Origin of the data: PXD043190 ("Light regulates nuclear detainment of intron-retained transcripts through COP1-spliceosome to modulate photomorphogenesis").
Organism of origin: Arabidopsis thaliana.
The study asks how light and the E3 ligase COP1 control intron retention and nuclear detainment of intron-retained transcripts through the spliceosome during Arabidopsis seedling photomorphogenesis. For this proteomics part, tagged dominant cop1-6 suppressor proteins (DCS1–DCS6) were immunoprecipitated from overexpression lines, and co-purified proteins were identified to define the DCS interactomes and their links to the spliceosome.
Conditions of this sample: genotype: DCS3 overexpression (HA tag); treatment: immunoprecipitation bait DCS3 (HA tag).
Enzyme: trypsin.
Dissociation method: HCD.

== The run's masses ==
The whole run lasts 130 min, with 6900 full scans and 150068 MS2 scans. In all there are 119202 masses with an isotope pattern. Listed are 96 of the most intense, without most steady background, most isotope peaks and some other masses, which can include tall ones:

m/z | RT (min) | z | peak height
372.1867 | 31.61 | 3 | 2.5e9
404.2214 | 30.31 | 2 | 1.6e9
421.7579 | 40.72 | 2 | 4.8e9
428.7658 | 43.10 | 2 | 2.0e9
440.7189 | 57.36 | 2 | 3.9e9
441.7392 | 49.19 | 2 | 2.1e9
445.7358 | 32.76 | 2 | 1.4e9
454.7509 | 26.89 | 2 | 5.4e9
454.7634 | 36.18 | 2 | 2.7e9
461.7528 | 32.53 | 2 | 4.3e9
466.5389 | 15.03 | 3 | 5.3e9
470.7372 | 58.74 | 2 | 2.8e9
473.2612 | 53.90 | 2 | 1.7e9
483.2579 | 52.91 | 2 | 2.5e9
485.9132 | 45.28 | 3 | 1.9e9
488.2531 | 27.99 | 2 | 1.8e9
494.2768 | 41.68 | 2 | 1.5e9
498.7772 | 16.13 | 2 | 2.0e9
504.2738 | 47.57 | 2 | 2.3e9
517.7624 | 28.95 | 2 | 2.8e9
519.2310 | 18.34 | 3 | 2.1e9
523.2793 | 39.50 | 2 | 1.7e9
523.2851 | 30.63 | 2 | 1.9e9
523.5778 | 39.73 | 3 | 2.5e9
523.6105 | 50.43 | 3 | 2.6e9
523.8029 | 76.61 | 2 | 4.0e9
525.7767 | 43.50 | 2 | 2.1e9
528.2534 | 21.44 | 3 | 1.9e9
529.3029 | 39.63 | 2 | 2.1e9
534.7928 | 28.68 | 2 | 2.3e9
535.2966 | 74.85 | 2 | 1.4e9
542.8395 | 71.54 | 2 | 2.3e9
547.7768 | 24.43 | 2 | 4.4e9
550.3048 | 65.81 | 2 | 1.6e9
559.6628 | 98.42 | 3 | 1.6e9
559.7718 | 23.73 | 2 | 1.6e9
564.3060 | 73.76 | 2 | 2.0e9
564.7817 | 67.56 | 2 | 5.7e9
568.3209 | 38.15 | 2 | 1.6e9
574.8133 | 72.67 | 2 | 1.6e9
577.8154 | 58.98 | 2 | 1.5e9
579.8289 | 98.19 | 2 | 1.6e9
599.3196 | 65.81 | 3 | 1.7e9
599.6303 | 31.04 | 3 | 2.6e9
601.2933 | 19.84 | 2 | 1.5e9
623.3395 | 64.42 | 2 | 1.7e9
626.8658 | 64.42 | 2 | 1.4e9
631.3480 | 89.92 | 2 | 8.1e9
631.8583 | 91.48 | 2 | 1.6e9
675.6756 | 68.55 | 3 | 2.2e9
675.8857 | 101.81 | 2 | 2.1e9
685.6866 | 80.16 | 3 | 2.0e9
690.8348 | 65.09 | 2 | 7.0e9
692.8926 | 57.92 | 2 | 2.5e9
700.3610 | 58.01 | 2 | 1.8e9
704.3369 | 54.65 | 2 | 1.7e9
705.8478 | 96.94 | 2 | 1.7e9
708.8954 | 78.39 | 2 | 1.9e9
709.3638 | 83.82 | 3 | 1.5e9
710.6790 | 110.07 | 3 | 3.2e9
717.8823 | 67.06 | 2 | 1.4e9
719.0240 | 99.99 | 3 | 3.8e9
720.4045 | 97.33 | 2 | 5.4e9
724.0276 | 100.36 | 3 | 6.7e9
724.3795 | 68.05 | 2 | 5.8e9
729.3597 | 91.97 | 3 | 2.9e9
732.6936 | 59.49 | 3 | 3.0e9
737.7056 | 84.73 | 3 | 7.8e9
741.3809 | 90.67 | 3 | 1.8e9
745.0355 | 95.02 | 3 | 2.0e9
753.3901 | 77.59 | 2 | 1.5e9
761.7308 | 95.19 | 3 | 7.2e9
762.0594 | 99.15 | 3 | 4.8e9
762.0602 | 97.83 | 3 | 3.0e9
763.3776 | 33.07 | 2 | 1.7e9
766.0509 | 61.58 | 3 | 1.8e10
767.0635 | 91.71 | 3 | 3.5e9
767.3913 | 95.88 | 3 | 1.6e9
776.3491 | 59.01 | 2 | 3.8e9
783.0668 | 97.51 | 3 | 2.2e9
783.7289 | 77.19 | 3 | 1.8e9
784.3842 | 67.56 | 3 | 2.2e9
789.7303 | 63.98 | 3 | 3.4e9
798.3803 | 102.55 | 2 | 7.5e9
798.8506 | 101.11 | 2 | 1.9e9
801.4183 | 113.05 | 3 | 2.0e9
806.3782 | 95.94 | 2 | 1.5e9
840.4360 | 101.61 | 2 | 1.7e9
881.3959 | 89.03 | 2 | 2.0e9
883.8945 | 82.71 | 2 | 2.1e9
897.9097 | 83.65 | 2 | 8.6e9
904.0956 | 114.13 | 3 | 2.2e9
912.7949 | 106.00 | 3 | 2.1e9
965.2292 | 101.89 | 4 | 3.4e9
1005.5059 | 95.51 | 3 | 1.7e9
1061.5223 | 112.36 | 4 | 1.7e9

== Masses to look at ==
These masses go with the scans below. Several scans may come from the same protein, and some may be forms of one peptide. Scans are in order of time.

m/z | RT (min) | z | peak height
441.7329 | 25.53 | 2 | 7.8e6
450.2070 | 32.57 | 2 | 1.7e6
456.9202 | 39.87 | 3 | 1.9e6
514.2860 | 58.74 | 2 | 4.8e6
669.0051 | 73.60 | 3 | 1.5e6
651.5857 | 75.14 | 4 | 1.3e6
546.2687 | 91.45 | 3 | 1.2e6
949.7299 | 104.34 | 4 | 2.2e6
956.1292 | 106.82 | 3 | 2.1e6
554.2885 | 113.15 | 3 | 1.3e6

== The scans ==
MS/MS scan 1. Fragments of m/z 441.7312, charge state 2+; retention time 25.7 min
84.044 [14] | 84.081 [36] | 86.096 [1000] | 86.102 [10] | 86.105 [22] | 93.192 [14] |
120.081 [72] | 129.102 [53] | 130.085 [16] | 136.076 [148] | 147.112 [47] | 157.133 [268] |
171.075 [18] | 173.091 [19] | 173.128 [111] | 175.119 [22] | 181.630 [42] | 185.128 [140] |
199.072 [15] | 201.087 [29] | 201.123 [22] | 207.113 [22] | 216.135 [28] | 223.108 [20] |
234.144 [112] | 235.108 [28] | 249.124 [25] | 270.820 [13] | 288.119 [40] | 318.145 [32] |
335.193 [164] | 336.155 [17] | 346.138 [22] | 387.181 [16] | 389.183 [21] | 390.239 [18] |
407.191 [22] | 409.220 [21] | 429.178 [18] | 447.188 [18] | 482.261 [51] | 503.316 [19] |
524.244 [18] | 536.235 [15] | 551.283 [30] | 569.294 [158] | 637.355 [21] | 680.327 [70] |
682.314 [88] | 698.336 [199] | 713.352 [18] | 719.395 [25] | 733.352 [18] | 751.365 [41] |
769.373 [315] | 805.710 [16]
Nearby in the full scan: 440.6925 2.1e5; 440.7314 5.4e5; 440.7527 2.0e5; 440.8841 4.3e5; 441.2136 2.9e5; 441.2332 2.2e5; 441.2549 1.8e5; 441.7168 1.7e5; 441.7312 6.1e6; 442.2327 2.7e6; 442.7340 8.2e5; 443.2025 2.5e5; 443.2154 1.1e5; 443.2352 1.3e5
Matched peaks: 147.112 -> y1+ | 234.144 -> y2+ | 335.193 -> y3+ | 482.261 -> y4+ | 569.294 -> y5+ | 698.336 -> y6+ | 769.373 -> y7+ | 185.128 -> b2+ | 129.102 -> y1-H2O+ | 130.085 -> y1-NH3+ | 216.135 -> y2-H2O+ | 551.283 -> y5-H2O+ | 680.327 -> y6-H2O+ | 751.365 -> y7-H2O+ | 157.133 -> a2+ | 173.091 -> internal AE-CO | 201.087 -> internal AE | 207.113 -> internal SF-CO | 235.108 -> internal SF | 249.124 -> internal FT | 288.119 -> internal AES | 318.145 -> internal SFT-H2O | 336.155 -> internal SFT | 84.044 -> imm. E-H2O | 84.081 -> imm. K-NH3 | 86.096 -> imm. L/I | 120.081 -> imm. F
Peptide: IAESFTSK - very strong

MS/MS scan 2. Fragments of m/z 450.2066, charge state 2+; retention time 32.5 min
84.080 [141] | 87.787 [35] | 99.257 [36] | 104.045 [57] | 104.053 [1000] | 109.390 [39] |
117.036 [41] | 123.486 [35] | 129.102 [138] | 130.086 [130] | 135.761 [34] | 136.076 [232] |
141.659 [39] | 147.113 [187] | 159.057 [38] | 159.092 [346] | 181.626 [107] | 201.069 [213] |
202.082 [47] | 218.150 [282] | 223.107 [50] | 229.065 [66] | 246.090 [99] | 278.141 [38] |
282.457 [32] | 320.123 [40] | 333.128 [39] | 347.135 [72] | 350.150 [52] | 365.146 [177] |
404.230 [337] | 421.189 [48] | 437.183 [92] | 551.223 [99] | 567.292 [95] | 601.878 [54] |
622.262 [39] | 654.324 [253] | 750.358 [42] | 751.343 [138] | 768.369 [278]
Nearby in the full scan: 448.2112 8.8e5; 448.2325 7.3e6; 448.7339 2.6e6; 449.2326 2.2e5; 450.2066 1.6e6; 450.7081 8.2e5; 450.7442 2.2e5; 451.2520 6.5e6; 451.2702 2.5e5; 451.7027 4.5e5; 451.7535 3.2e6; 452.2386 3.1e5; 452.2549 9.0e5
Matched peaks: 147.113 -> y1+ | 218.150 -> y2+ | 404.230 -> y3+ | 567.292 -> y4+ | 654.324 -> y5+ | 768.369 -> y6+ | 246.090 -> b2+ | 129.102 -> y1-H2O+ | 130.086 -> y1-NH3+ | 750.358 -> y6-H2O+ | 751.343 -> y6-NH3+ | 229.065 -> b2-NH3+ | 202.082 -> internal NS | 347.135 -> internal NSY-H2O | 350.150 -> internal YW | 365.146 -> internal NSY | 421.189 -> internal YWA | 437.183 -> internal SYW | 551.223 -> internal NSYW | 84.080 -> imm. K-NH3 | 104.053 -> imm. M | 136.076 -> imm. Y | 159.092 -> imm. W
Peptide: MNSYWAK - very strong

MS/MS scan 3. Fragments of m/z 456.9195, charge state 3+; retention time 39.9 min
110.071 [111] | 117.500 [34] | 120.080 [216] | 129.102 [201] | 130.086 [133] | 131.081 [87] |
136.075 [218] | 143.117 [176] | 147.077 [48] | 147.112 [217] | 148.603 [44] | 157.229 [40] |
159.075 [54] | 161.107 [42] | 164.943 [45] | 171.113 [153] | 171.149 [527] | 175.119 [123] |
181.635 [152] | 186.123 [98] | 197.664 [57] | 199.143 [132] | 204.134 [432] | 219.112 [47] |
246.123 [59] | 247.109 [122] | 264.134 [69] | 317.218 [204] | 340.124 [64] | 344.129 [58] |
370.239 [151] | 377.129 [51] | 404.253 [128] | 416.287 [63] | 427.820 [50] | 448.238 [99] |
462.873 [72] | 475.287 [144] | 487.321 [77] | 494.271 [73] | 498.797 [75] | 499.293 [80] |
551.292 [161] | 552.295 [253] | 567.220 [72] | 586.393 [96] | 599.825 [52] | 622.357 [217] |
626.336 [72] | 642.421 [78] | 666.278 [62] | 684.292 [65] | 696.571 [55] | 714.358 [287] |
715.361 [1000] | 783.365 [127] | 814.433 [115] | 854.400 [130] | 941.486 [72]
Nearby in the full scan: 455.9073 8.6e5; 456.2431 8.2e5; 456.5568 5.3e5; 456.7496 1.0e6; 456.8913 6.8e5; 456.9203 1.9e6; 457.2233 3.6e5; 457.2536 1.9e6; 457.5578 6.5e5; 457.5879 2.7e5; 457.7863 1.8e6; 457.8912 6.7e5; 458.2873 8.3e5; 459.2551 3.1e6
Matched peaks: 147.112 -> y1+ | 204.134 -> y2+ | 317.218 -> y3+ | 416.287 -> y4+ | 487.321 -> y5+ | 586.393 -> y6+ | 498.797 -> y10++ | 599.825 -> y12++ | 171.113 -> b2+ | 684.292 -> b7+ | 783.365 -> b8+ | 129.102 -> y1-H2O+ | 130.086 -> y1-NH3+ | 186.123 -> y2-H2O+ | 626.336 -> y13-H2O++ | 666.278 -> b7-H2O+ | 143.117 -> a2+ | 340.124 -> internal SDH | 110.071 -> imm. H
Peptide: VASDHSSVVAVIGK - very strong

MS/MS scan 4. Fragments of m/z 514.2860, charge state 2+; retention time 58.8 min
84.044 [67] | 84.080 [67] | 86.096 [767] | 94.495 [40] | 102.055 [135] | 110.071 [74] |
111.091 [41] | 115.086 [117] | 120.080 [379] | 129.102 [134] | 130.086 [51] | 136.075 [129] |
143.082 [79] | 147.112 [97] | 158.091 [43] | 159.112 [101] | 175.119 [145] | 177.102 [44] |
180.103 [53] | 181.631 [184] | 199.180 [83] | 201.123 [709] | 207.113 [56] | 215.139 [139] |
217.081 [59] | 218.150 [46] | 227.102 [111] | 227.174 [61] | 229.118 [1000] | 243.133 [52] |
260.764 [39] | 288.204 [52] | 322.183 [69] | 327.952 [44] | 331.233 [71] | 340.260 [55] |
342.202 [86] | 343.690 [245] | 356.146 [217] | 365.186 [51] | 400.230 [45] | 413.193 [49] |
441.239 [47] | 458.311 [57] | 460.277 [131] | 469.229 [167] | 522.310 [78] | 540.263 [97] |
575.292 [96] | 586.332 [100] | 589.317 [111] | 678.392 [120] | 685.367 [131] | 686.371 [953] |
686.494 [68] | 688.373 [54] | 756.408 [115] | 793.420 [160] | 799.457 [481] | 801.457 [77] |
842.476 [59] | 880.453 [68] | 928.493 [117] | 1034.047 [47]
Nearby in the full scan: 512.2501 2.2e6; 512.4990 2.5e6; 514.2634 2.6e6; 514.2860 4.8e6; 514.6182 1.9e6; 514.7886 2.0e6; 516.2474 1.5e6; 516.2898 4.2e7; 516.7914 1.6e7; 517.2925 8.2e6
Matched peaks: 147.112 -> y1+ | 218.150 -> y2+ | 331.233 -> y3+ | 460.277 -> y4+ | 589.317 -> y5+ | 686.371 -> y6+ | 343.690 -> y6++ | 799.457 -> y7+ | 400.230 -> y7++ | 928.493 -> y8+ | 229.118 -> b2+ | 342.202 -> b3+ | 129.102 -> y1-H2O+ | 130.086 -> y1-NH3+ | 201.123 -> a2+ | 215.139 -> internal EL-CO | 227.102 -> internal PE | 243.133 -> internal EL | 356.146 -> internal PEE | 469.229 -> internal ELPE | 540.263 -> internal PEELA | 84.044 -> imm. E-H2O | 84.080 -> imm. K-NH3 | 86.096 -> imm. L/I | 102.055 -> imm. E
Peptide: VELPEELAK - very strong

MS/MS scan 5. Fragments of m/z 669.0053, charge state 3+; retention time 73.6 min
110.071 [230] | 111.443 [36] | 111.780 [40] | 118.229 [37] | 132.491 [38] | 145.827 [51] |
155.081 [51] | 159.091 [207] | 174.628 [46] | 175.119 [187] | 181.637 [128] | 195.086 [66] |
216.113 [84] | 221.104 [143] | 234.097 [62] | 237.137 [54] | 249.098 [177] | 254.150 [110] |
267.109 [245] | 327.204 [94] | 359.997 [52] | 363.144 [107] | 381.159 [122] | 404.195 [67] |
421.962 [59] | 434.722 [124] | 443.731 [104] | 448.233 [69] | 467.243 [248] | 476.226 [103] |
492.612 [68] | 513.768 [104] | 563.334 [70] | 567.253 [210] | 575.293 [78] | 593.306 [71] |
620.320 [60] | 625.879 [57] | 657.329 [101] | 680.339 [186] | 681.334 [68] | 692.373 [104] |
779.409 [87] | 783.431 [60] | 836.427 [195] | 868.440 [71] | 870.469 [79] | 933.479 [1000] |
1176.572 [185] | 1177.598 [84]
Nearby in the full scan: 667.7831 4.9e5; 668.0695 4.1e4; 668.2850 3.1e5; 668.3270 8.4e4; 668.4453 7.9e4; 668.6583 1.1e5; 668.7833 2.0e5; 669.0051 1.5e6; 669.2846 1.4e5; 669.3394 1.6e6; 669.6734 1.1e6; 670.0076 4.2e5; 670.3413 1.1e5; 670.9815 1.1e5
Matched peaks: 175.119 -> y1+ | 567.253 -> y4+ | 680.339 -> y5+ | 779.409 -> y6+ | 836.427 -> y7+ | 933.479 -> y8+ | 467.243 -> y8++ | 1176.572 -> y10+ | 657.329 -> y11++ | 267.109 -> b2+ | 593.306 -> b5+ | 692.373 -> b6+ | 443.731 -> b8++ | 249.098 -> b2-H2O+ | 363.144 -> b3-H2O+ | 476.226 -> b4-H2O+ | 575.293 -> b5-H2O+ | 868.440 -> b8-H2O+ | 434.722 -> b8-H2O++ | 155.081 -> internal PG | 254.150 -> internal PGV | 327.204 -> internal NLV | 110.071 -> imm. H | 159.091 -> imm. W
Peptide: EHNLVVHGWPGVIYNDR - very strong

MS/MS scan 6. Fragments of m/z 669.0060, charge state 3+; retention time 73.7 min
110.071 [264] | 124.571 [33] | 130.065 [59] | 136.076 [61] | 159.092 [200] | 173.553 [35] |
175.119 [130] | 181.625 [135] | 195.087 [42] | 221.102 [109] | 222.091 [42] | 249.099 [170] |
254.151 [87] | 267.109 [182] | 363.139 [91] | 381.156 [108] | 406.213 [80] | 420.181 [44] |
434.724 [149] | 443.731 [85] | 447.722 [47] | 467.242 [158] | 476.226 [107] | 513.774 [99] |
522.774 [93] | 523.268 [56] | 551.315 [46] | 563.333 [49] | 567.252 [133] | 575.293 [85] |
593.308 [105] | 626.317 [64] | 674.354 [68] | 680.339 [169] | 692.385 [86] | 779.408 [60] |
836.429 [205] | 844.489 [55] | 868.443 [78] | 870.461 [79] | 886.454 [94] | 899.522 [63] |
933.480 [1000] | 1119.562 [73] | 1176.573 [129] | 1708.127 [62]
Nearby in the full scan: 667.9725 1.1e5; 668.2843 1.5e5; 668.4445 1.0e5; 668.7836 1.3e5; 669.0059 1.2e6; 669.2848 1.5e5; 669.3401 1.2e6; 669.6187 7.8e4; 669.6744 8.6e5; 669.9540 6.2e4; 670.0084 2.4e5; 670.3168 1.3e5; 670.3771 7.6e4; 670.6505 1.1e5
The same precursor as scan 5 and at about the same time. The peaks in common include that scan's y1+, y4+, y5+, y6+, y7+, y8+, y8++ and y10+.
Matched peaks: 175.119 -> y1+ | 567.252 -> y4+ | 680.339 -> y5+ | 779.408 -> y6+ | 836.429 -> y7+ | 933.480 -> y8+ | 467.242 -> y8++ | 1119.562 -> y9+ | 1176.573 -> y10+ | 267.109 -> b2+ | 381.156 -> b3+ | 593.308 -> b5+ | 886.454 -> b8+ | 443.731 -> b8++ | 249.099 -> b2-H2O+ | 363.139 -> b3-H2O+ | 476.226 -> b4-H2O+ | 575.293 -> b5-H2O+ | 406.213 -> b7-H2O++ | 868.443 -> b8-H2O+ | 434.724 -> b8-H2O++ | 195.087 -> internal HG | 254.151 -> internal PGV | 110.071 -> imm. H | 136.076 -> imm. Y | 159.092 -> imm. W
Peptide: EHNLVVHGWPGVIYNDR - very strong

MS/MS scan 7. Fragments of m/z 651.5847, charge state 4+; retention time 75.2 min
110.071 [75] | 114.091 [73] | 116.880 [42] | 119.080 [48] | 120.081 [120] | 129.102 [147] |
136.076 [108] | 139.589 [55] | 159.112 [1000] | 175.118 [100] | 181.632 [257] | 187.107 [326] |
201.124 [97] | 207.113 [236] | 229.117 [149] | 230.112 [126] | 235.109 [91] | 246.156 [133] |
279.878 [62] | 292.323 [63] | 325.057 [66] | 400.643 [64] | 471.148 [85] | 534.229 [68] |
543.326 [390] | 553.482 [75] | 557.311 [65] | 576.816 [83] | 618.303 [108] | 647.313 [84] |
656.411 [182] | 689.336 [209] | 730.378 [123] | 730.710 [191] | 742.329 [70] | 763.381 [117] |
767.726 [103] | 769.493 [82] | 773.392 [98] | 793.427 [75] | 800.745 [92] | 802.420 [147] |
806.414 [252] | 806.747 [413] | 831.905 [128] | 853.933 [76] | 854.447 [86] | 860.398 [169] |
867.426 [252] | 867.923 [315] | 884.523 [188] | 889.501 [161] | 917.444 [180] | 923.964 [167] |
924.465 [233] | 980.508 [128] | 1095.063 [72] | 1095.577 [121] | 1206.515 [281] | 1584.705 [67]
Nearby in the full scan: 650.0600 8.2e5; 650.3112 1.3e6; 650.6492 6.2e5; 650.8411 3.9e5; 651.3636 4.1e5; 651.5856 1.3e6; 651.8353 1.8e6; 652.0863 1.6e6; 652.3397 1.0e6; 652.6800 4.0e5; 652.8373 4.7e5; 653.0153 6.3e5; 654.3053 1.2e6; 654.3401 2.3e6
Matched peaks: 175.118 -> y1+ | 246.156 -> y2+ | 618.303 -> y5+ | 689.336 -> y6+ | 802.420 -> y7+ | 917.444 -> y8+ | 763.381 -> y13++ | 831.905 -> y14++ | 867.426 -> y15++ | 923.964 -> y16++ | 980.508 -> y17++ | 1095.063 -> y19++ | 730.378 -> y19+++ | 773.392 -> y20+++ | 806.414 -> y21+++ | 187.107 -> b2+ | 159.112 -> a2+ | 110.071 -> imm. H | 730.710 -> y19+++ iso1 | 806.747 -> y21+++ iso1 | 867.923 -> y15++ iso1 | 924.465 -> y16++ iso1
Peptide: SVVETQLIAHDKEVHDIAWGEAR - very strong

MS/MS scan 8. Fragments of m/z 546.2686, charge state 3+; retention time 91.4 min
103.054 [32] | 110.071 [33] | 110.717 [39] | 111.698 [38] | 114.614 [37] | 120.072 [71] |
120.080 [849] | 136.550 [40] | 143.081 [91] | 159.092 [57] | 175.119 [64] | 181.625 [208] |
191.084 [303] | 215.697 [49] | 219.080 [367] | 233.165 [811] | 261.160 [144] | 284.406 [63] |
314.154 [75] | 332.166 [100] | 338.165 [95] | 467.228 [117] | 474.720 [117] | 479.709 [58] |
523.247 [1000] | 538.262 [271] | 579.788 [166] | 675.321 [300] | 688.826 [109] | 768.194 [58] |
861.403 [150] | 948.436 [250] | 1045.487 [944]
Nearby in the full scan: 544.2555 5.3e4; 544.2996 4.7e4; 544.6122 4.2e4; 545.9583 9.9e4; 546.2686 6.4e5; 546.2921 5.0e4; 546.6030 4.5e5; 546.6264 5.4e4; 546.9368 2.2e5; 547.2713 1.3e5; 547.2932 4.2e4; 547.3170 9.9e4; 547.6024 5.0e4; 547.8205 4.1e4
Matched peaks: 175.119 -> y1+ | 467.228 -> y3+ | 538.262 -> y4+ | 675.321 -> y5+ | 338.165 -> y5++ | 861.403 -> y6+ | 948.436 -> y7+ | 474.720 -> y7++ | 1045.487 -> y8+ | 523.247 -> y8++ | 579.788 -> y9++ | 688.826 -> y11++ | 261.160 -> b2+ | 233.165 -> a2+ | 191.084 -> internal SM-CO | 219.080 -> internal SM | 314.154 -> internal LSM-H2O | 332.166 -> internal LSM | 110.071 -> imm. H | 120.080 -> imm. F | 159.092 -> imm. W
Peptide: FLSMLPSWHAYER - very strong

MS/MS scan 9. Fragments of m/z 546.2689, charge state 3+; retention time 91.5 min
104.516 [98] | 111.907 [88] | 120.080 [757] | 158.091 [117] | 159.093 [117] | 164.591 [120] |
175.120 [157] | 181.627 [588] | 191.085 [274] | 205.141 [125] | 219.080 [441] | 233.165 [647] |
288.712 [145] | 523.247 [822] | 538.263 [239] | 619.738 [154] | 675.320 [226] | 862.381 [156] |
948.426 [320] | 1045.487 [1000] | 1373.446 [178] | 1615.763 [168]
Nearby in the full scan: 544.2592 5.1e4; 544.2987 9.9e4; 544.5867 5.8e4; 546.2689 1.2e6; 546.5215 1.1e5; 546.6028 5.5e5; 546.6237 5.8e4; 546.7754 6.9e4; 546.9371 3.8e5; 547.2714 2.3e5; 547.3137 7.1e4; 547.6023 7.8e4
The same precursor as scan 8 and at about the same time. Shared peaks include that scan's y1+, y4+, y5+, y7+, y8+ and y8++.
Matched peaks: 175.120 -> y1+ | 538.263 -> y4+ | 675.320 -> y5+ | 948.426 -> y7+ | 1045.487 -> y8+ | 523.247 -> y8++ | 158.091 -> y1-NH3+ | 233.165 -> a2+ | 191.085 -> internal SM-CO | 219.080 -> internal SM | 120.080 -> imm. F | 159.093 -> imm. W
Peptide: FLSMLPSWHAYER - strong

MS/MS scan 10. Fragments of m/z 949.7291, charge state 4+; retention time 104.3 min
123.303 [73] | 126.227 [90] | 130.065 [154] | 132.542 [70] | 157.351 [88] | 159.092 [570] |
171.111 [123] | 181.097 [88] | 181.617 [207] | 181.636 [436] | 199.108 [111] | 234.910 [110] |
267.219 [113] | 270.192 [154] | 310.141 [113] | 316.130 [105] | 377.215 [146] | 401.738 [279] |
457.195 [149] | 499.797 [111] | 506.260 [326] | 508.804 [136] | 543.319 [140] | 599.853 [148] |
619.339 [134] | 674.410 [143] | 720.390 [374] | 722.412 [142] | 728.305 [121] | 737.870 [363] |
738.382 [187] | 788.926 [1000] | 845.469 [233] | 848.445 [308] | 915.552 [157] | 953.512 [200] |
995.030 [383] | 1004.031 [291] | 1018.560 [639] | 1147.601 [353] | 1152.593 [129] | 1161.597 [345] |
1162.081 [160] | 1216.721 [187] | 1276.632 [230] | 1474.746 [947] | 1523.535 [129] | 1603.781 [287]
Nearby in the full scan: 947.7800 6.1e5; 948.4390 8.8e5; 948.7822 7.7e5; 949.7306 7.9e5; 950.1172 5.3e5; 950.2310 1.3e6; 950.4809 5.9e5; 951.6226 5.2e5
Matched peaks: 377.215 -> y3+ | 506.260 -> y4+ | 619.339 -> y5+ | 720.390 -> y6+ | 848.445 -> y7+ | 1018.560 -> y9+ | 1147.601 -> y10+ | 1276.632 -> y11+ | 1474.746 -> y13+ | 737.870 -> y13++ | 1603.781 -> y14+ | 270.192 -> b2+ | 674.410 -> b6+ | 401.738 -> b7++ | 915.552 -> b8+ | 508.804 -> b9++ | 1216.721 -> b11+ | 788.926 -> b15++ | 845.469 -> b16++ | 953.512 -> b18++ | 1004.031 -> b19++ | 1161.597 -> b21++ | 499.797 -> b9-H2O++ | 543.319 -> b10-H2O++ | 599.853 -> b11-H2O++ | 722.412 -> b14-H2O++ | 995.030 -> b19-H2O++ | 1152.593 -> b21-H2O++ | 171.111 -> internal GL | 181.097 -> internal PT-H2O | 199.108 -> internal PT | 316.130 -> internal WE | 457.195 -> internal EPTE | 159.092 -> imm. W
Peptide: RIPGLHQITSIGSTDITDTWEPTEEGLQTIETTR - very strong

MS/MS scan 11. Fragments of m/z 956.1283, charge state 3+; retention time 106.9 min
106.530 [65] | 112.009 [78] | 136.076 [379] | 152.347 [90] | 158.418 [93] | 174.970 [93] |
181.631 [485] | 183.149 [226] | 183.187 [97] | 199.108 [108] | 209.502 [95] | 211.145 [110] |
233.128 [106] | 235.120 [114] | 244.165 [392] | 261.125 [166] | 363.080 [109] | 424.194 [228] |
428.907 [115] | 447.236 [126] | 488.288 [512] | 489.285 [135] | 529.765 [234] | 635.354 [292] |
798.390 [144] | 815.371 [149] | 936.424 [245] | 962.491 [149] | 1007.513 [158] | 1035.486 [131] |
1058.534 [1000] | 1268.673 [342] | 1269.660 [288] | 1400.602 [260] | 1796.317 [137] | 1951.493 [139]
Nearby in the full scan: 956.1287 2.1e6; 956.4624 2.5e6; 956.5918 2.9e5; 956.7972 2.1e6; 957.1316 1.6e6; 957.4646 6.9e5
Matched peaks: 244.165 -> y2+ | 488.288 -> y4+ | 635.354 -> y5+ | 1058.534 -> y8+ | 529.765 -> y8++ | 1268.673 -> y10+ | 936.424 -> b8+ | 1035.486 -> b9+ | 1400.602 -> b12+ | 183.149 -> internal PL-CO | 199.108 -> internal TP | 211.145 -> internal PL | 233.128 -> internal PY-CO | 235.120 -> internal PH | 261.125 -> internal PY | 815.371 -> internal PYYFPF | 136.076 -> imm. Y
Peptide: YTPHPEPNVYDSPTPLPYYFPFPK - strong

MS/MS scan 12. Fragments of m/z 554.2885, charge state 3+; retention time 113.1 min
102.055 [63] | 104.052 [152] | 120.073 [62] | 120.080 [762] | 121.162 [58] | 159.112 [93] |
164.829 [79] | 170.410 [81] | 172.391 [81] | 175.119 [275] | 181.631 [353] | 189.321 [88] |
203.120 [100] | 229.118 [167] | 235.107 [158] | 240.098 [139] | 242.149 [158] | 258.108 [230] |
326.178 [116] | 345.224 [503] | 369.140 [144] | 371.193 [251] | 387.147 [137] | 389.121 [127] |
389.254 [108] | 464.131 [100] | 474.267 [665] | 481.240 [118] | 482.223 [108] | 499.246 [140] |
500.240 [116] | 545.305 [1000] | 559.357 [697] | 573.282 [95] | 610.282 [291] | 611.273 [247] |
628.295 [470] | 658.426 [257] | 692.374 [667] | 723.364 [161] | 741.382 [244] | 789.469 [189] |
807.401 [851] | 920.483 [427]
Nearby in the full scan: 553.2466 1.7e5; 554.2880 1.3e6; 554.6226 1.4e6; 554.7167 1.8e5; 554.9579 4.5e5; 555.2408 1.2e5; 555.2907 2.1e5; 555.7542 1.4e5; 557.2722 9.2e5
Matched peaks: 175.119 -> y1+ | 345.224 -> y3+ | 474.267 -> y4+ | 545.305 -> y5+ | 692.374 -> y6+ | 807.401 -> y7+ | 920.483 -> y8+ | 242.149 -> b2+ | 371.193 -> b3+ | 499.246 -> b4+ | 628.295 -> b5+ | 741.382 -> b6+ | 481.240 -> b4-H2O+ | 482.223 -> b4-NH3+ | 610.282 -> b5-H2O+ | 611.273 -> b5-NH3+ | 723.364 -> b6-H2O+ | 229.118 -> internal LD | 240.098 -> internal EQ-H2O | 258.108 -> internal EQ | 102.055 -> imm. E | 120.080 -> imm. F
Peptide: QLEQEILDFAEGLR - very strong

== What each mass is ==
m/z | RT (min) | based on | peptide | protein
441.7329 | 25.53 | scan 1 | IAESFTSK | AAE15
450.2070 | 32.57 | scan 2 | MNSYWAK | GT7 (or a close relative)
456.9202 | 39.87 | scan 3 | VASDHSSVVAVIGK | TraB family protein (A0A178W1Q7)
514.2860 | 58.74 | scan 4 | VELPEELAK | TraB family protein (A0A178W1Q7)
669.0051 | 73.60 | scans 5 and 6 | EHNLVVHGWPGVIYNDR | GT7
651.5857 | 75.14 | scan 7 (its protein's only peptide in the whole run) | SVVETQLIAHDKEVHDIAWGEAR | TTG1 (rests on one peptide)
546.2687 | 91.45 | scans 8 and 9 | FLSMLPSWHAYER | AAE15 (or a close relative)
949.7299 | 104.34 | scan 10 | RIPGLHQITSIGSTDITDTWEPTEEGLQTIETTR | hypothetical protein (A0A7G2DUN1)
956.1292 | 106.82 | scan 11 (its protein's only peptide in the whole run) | YTPHPEPNVYDSPTPLPYYFPFPK | Extensin domain-containing protein (A0A5S9XTP4) (rests on one peptide)
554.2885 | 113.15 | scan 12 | QLEQEILDFAEGLR | AAE15

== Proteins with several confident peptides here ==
- Scans 1, 8, 9 and 12: 3 peptides of Long-chain-fatty-acid--[acyl-carrier-protein] ligase AEE15, chloroplastic (AAE15, Q8W471). These scans cover residues 131-144, 213-220 and 323-335 of its 727 residues. 1 of the peptides could also come from a close relative.
- Scans 2, 5 and 6: 2 peptides of Putative glycosyltransferase 7 (GT7, O81007). These scans cover residues 174-180 and 220-236 of its 449 residues. 1 of the peptides could also come from a close relative.
- Scans 3 and 4: 2 peptides of TraB family protein (AXX17_At1g04680, A0A178W1Q7). These scans cover residues 85-93 and 301-314 of its 371 residues.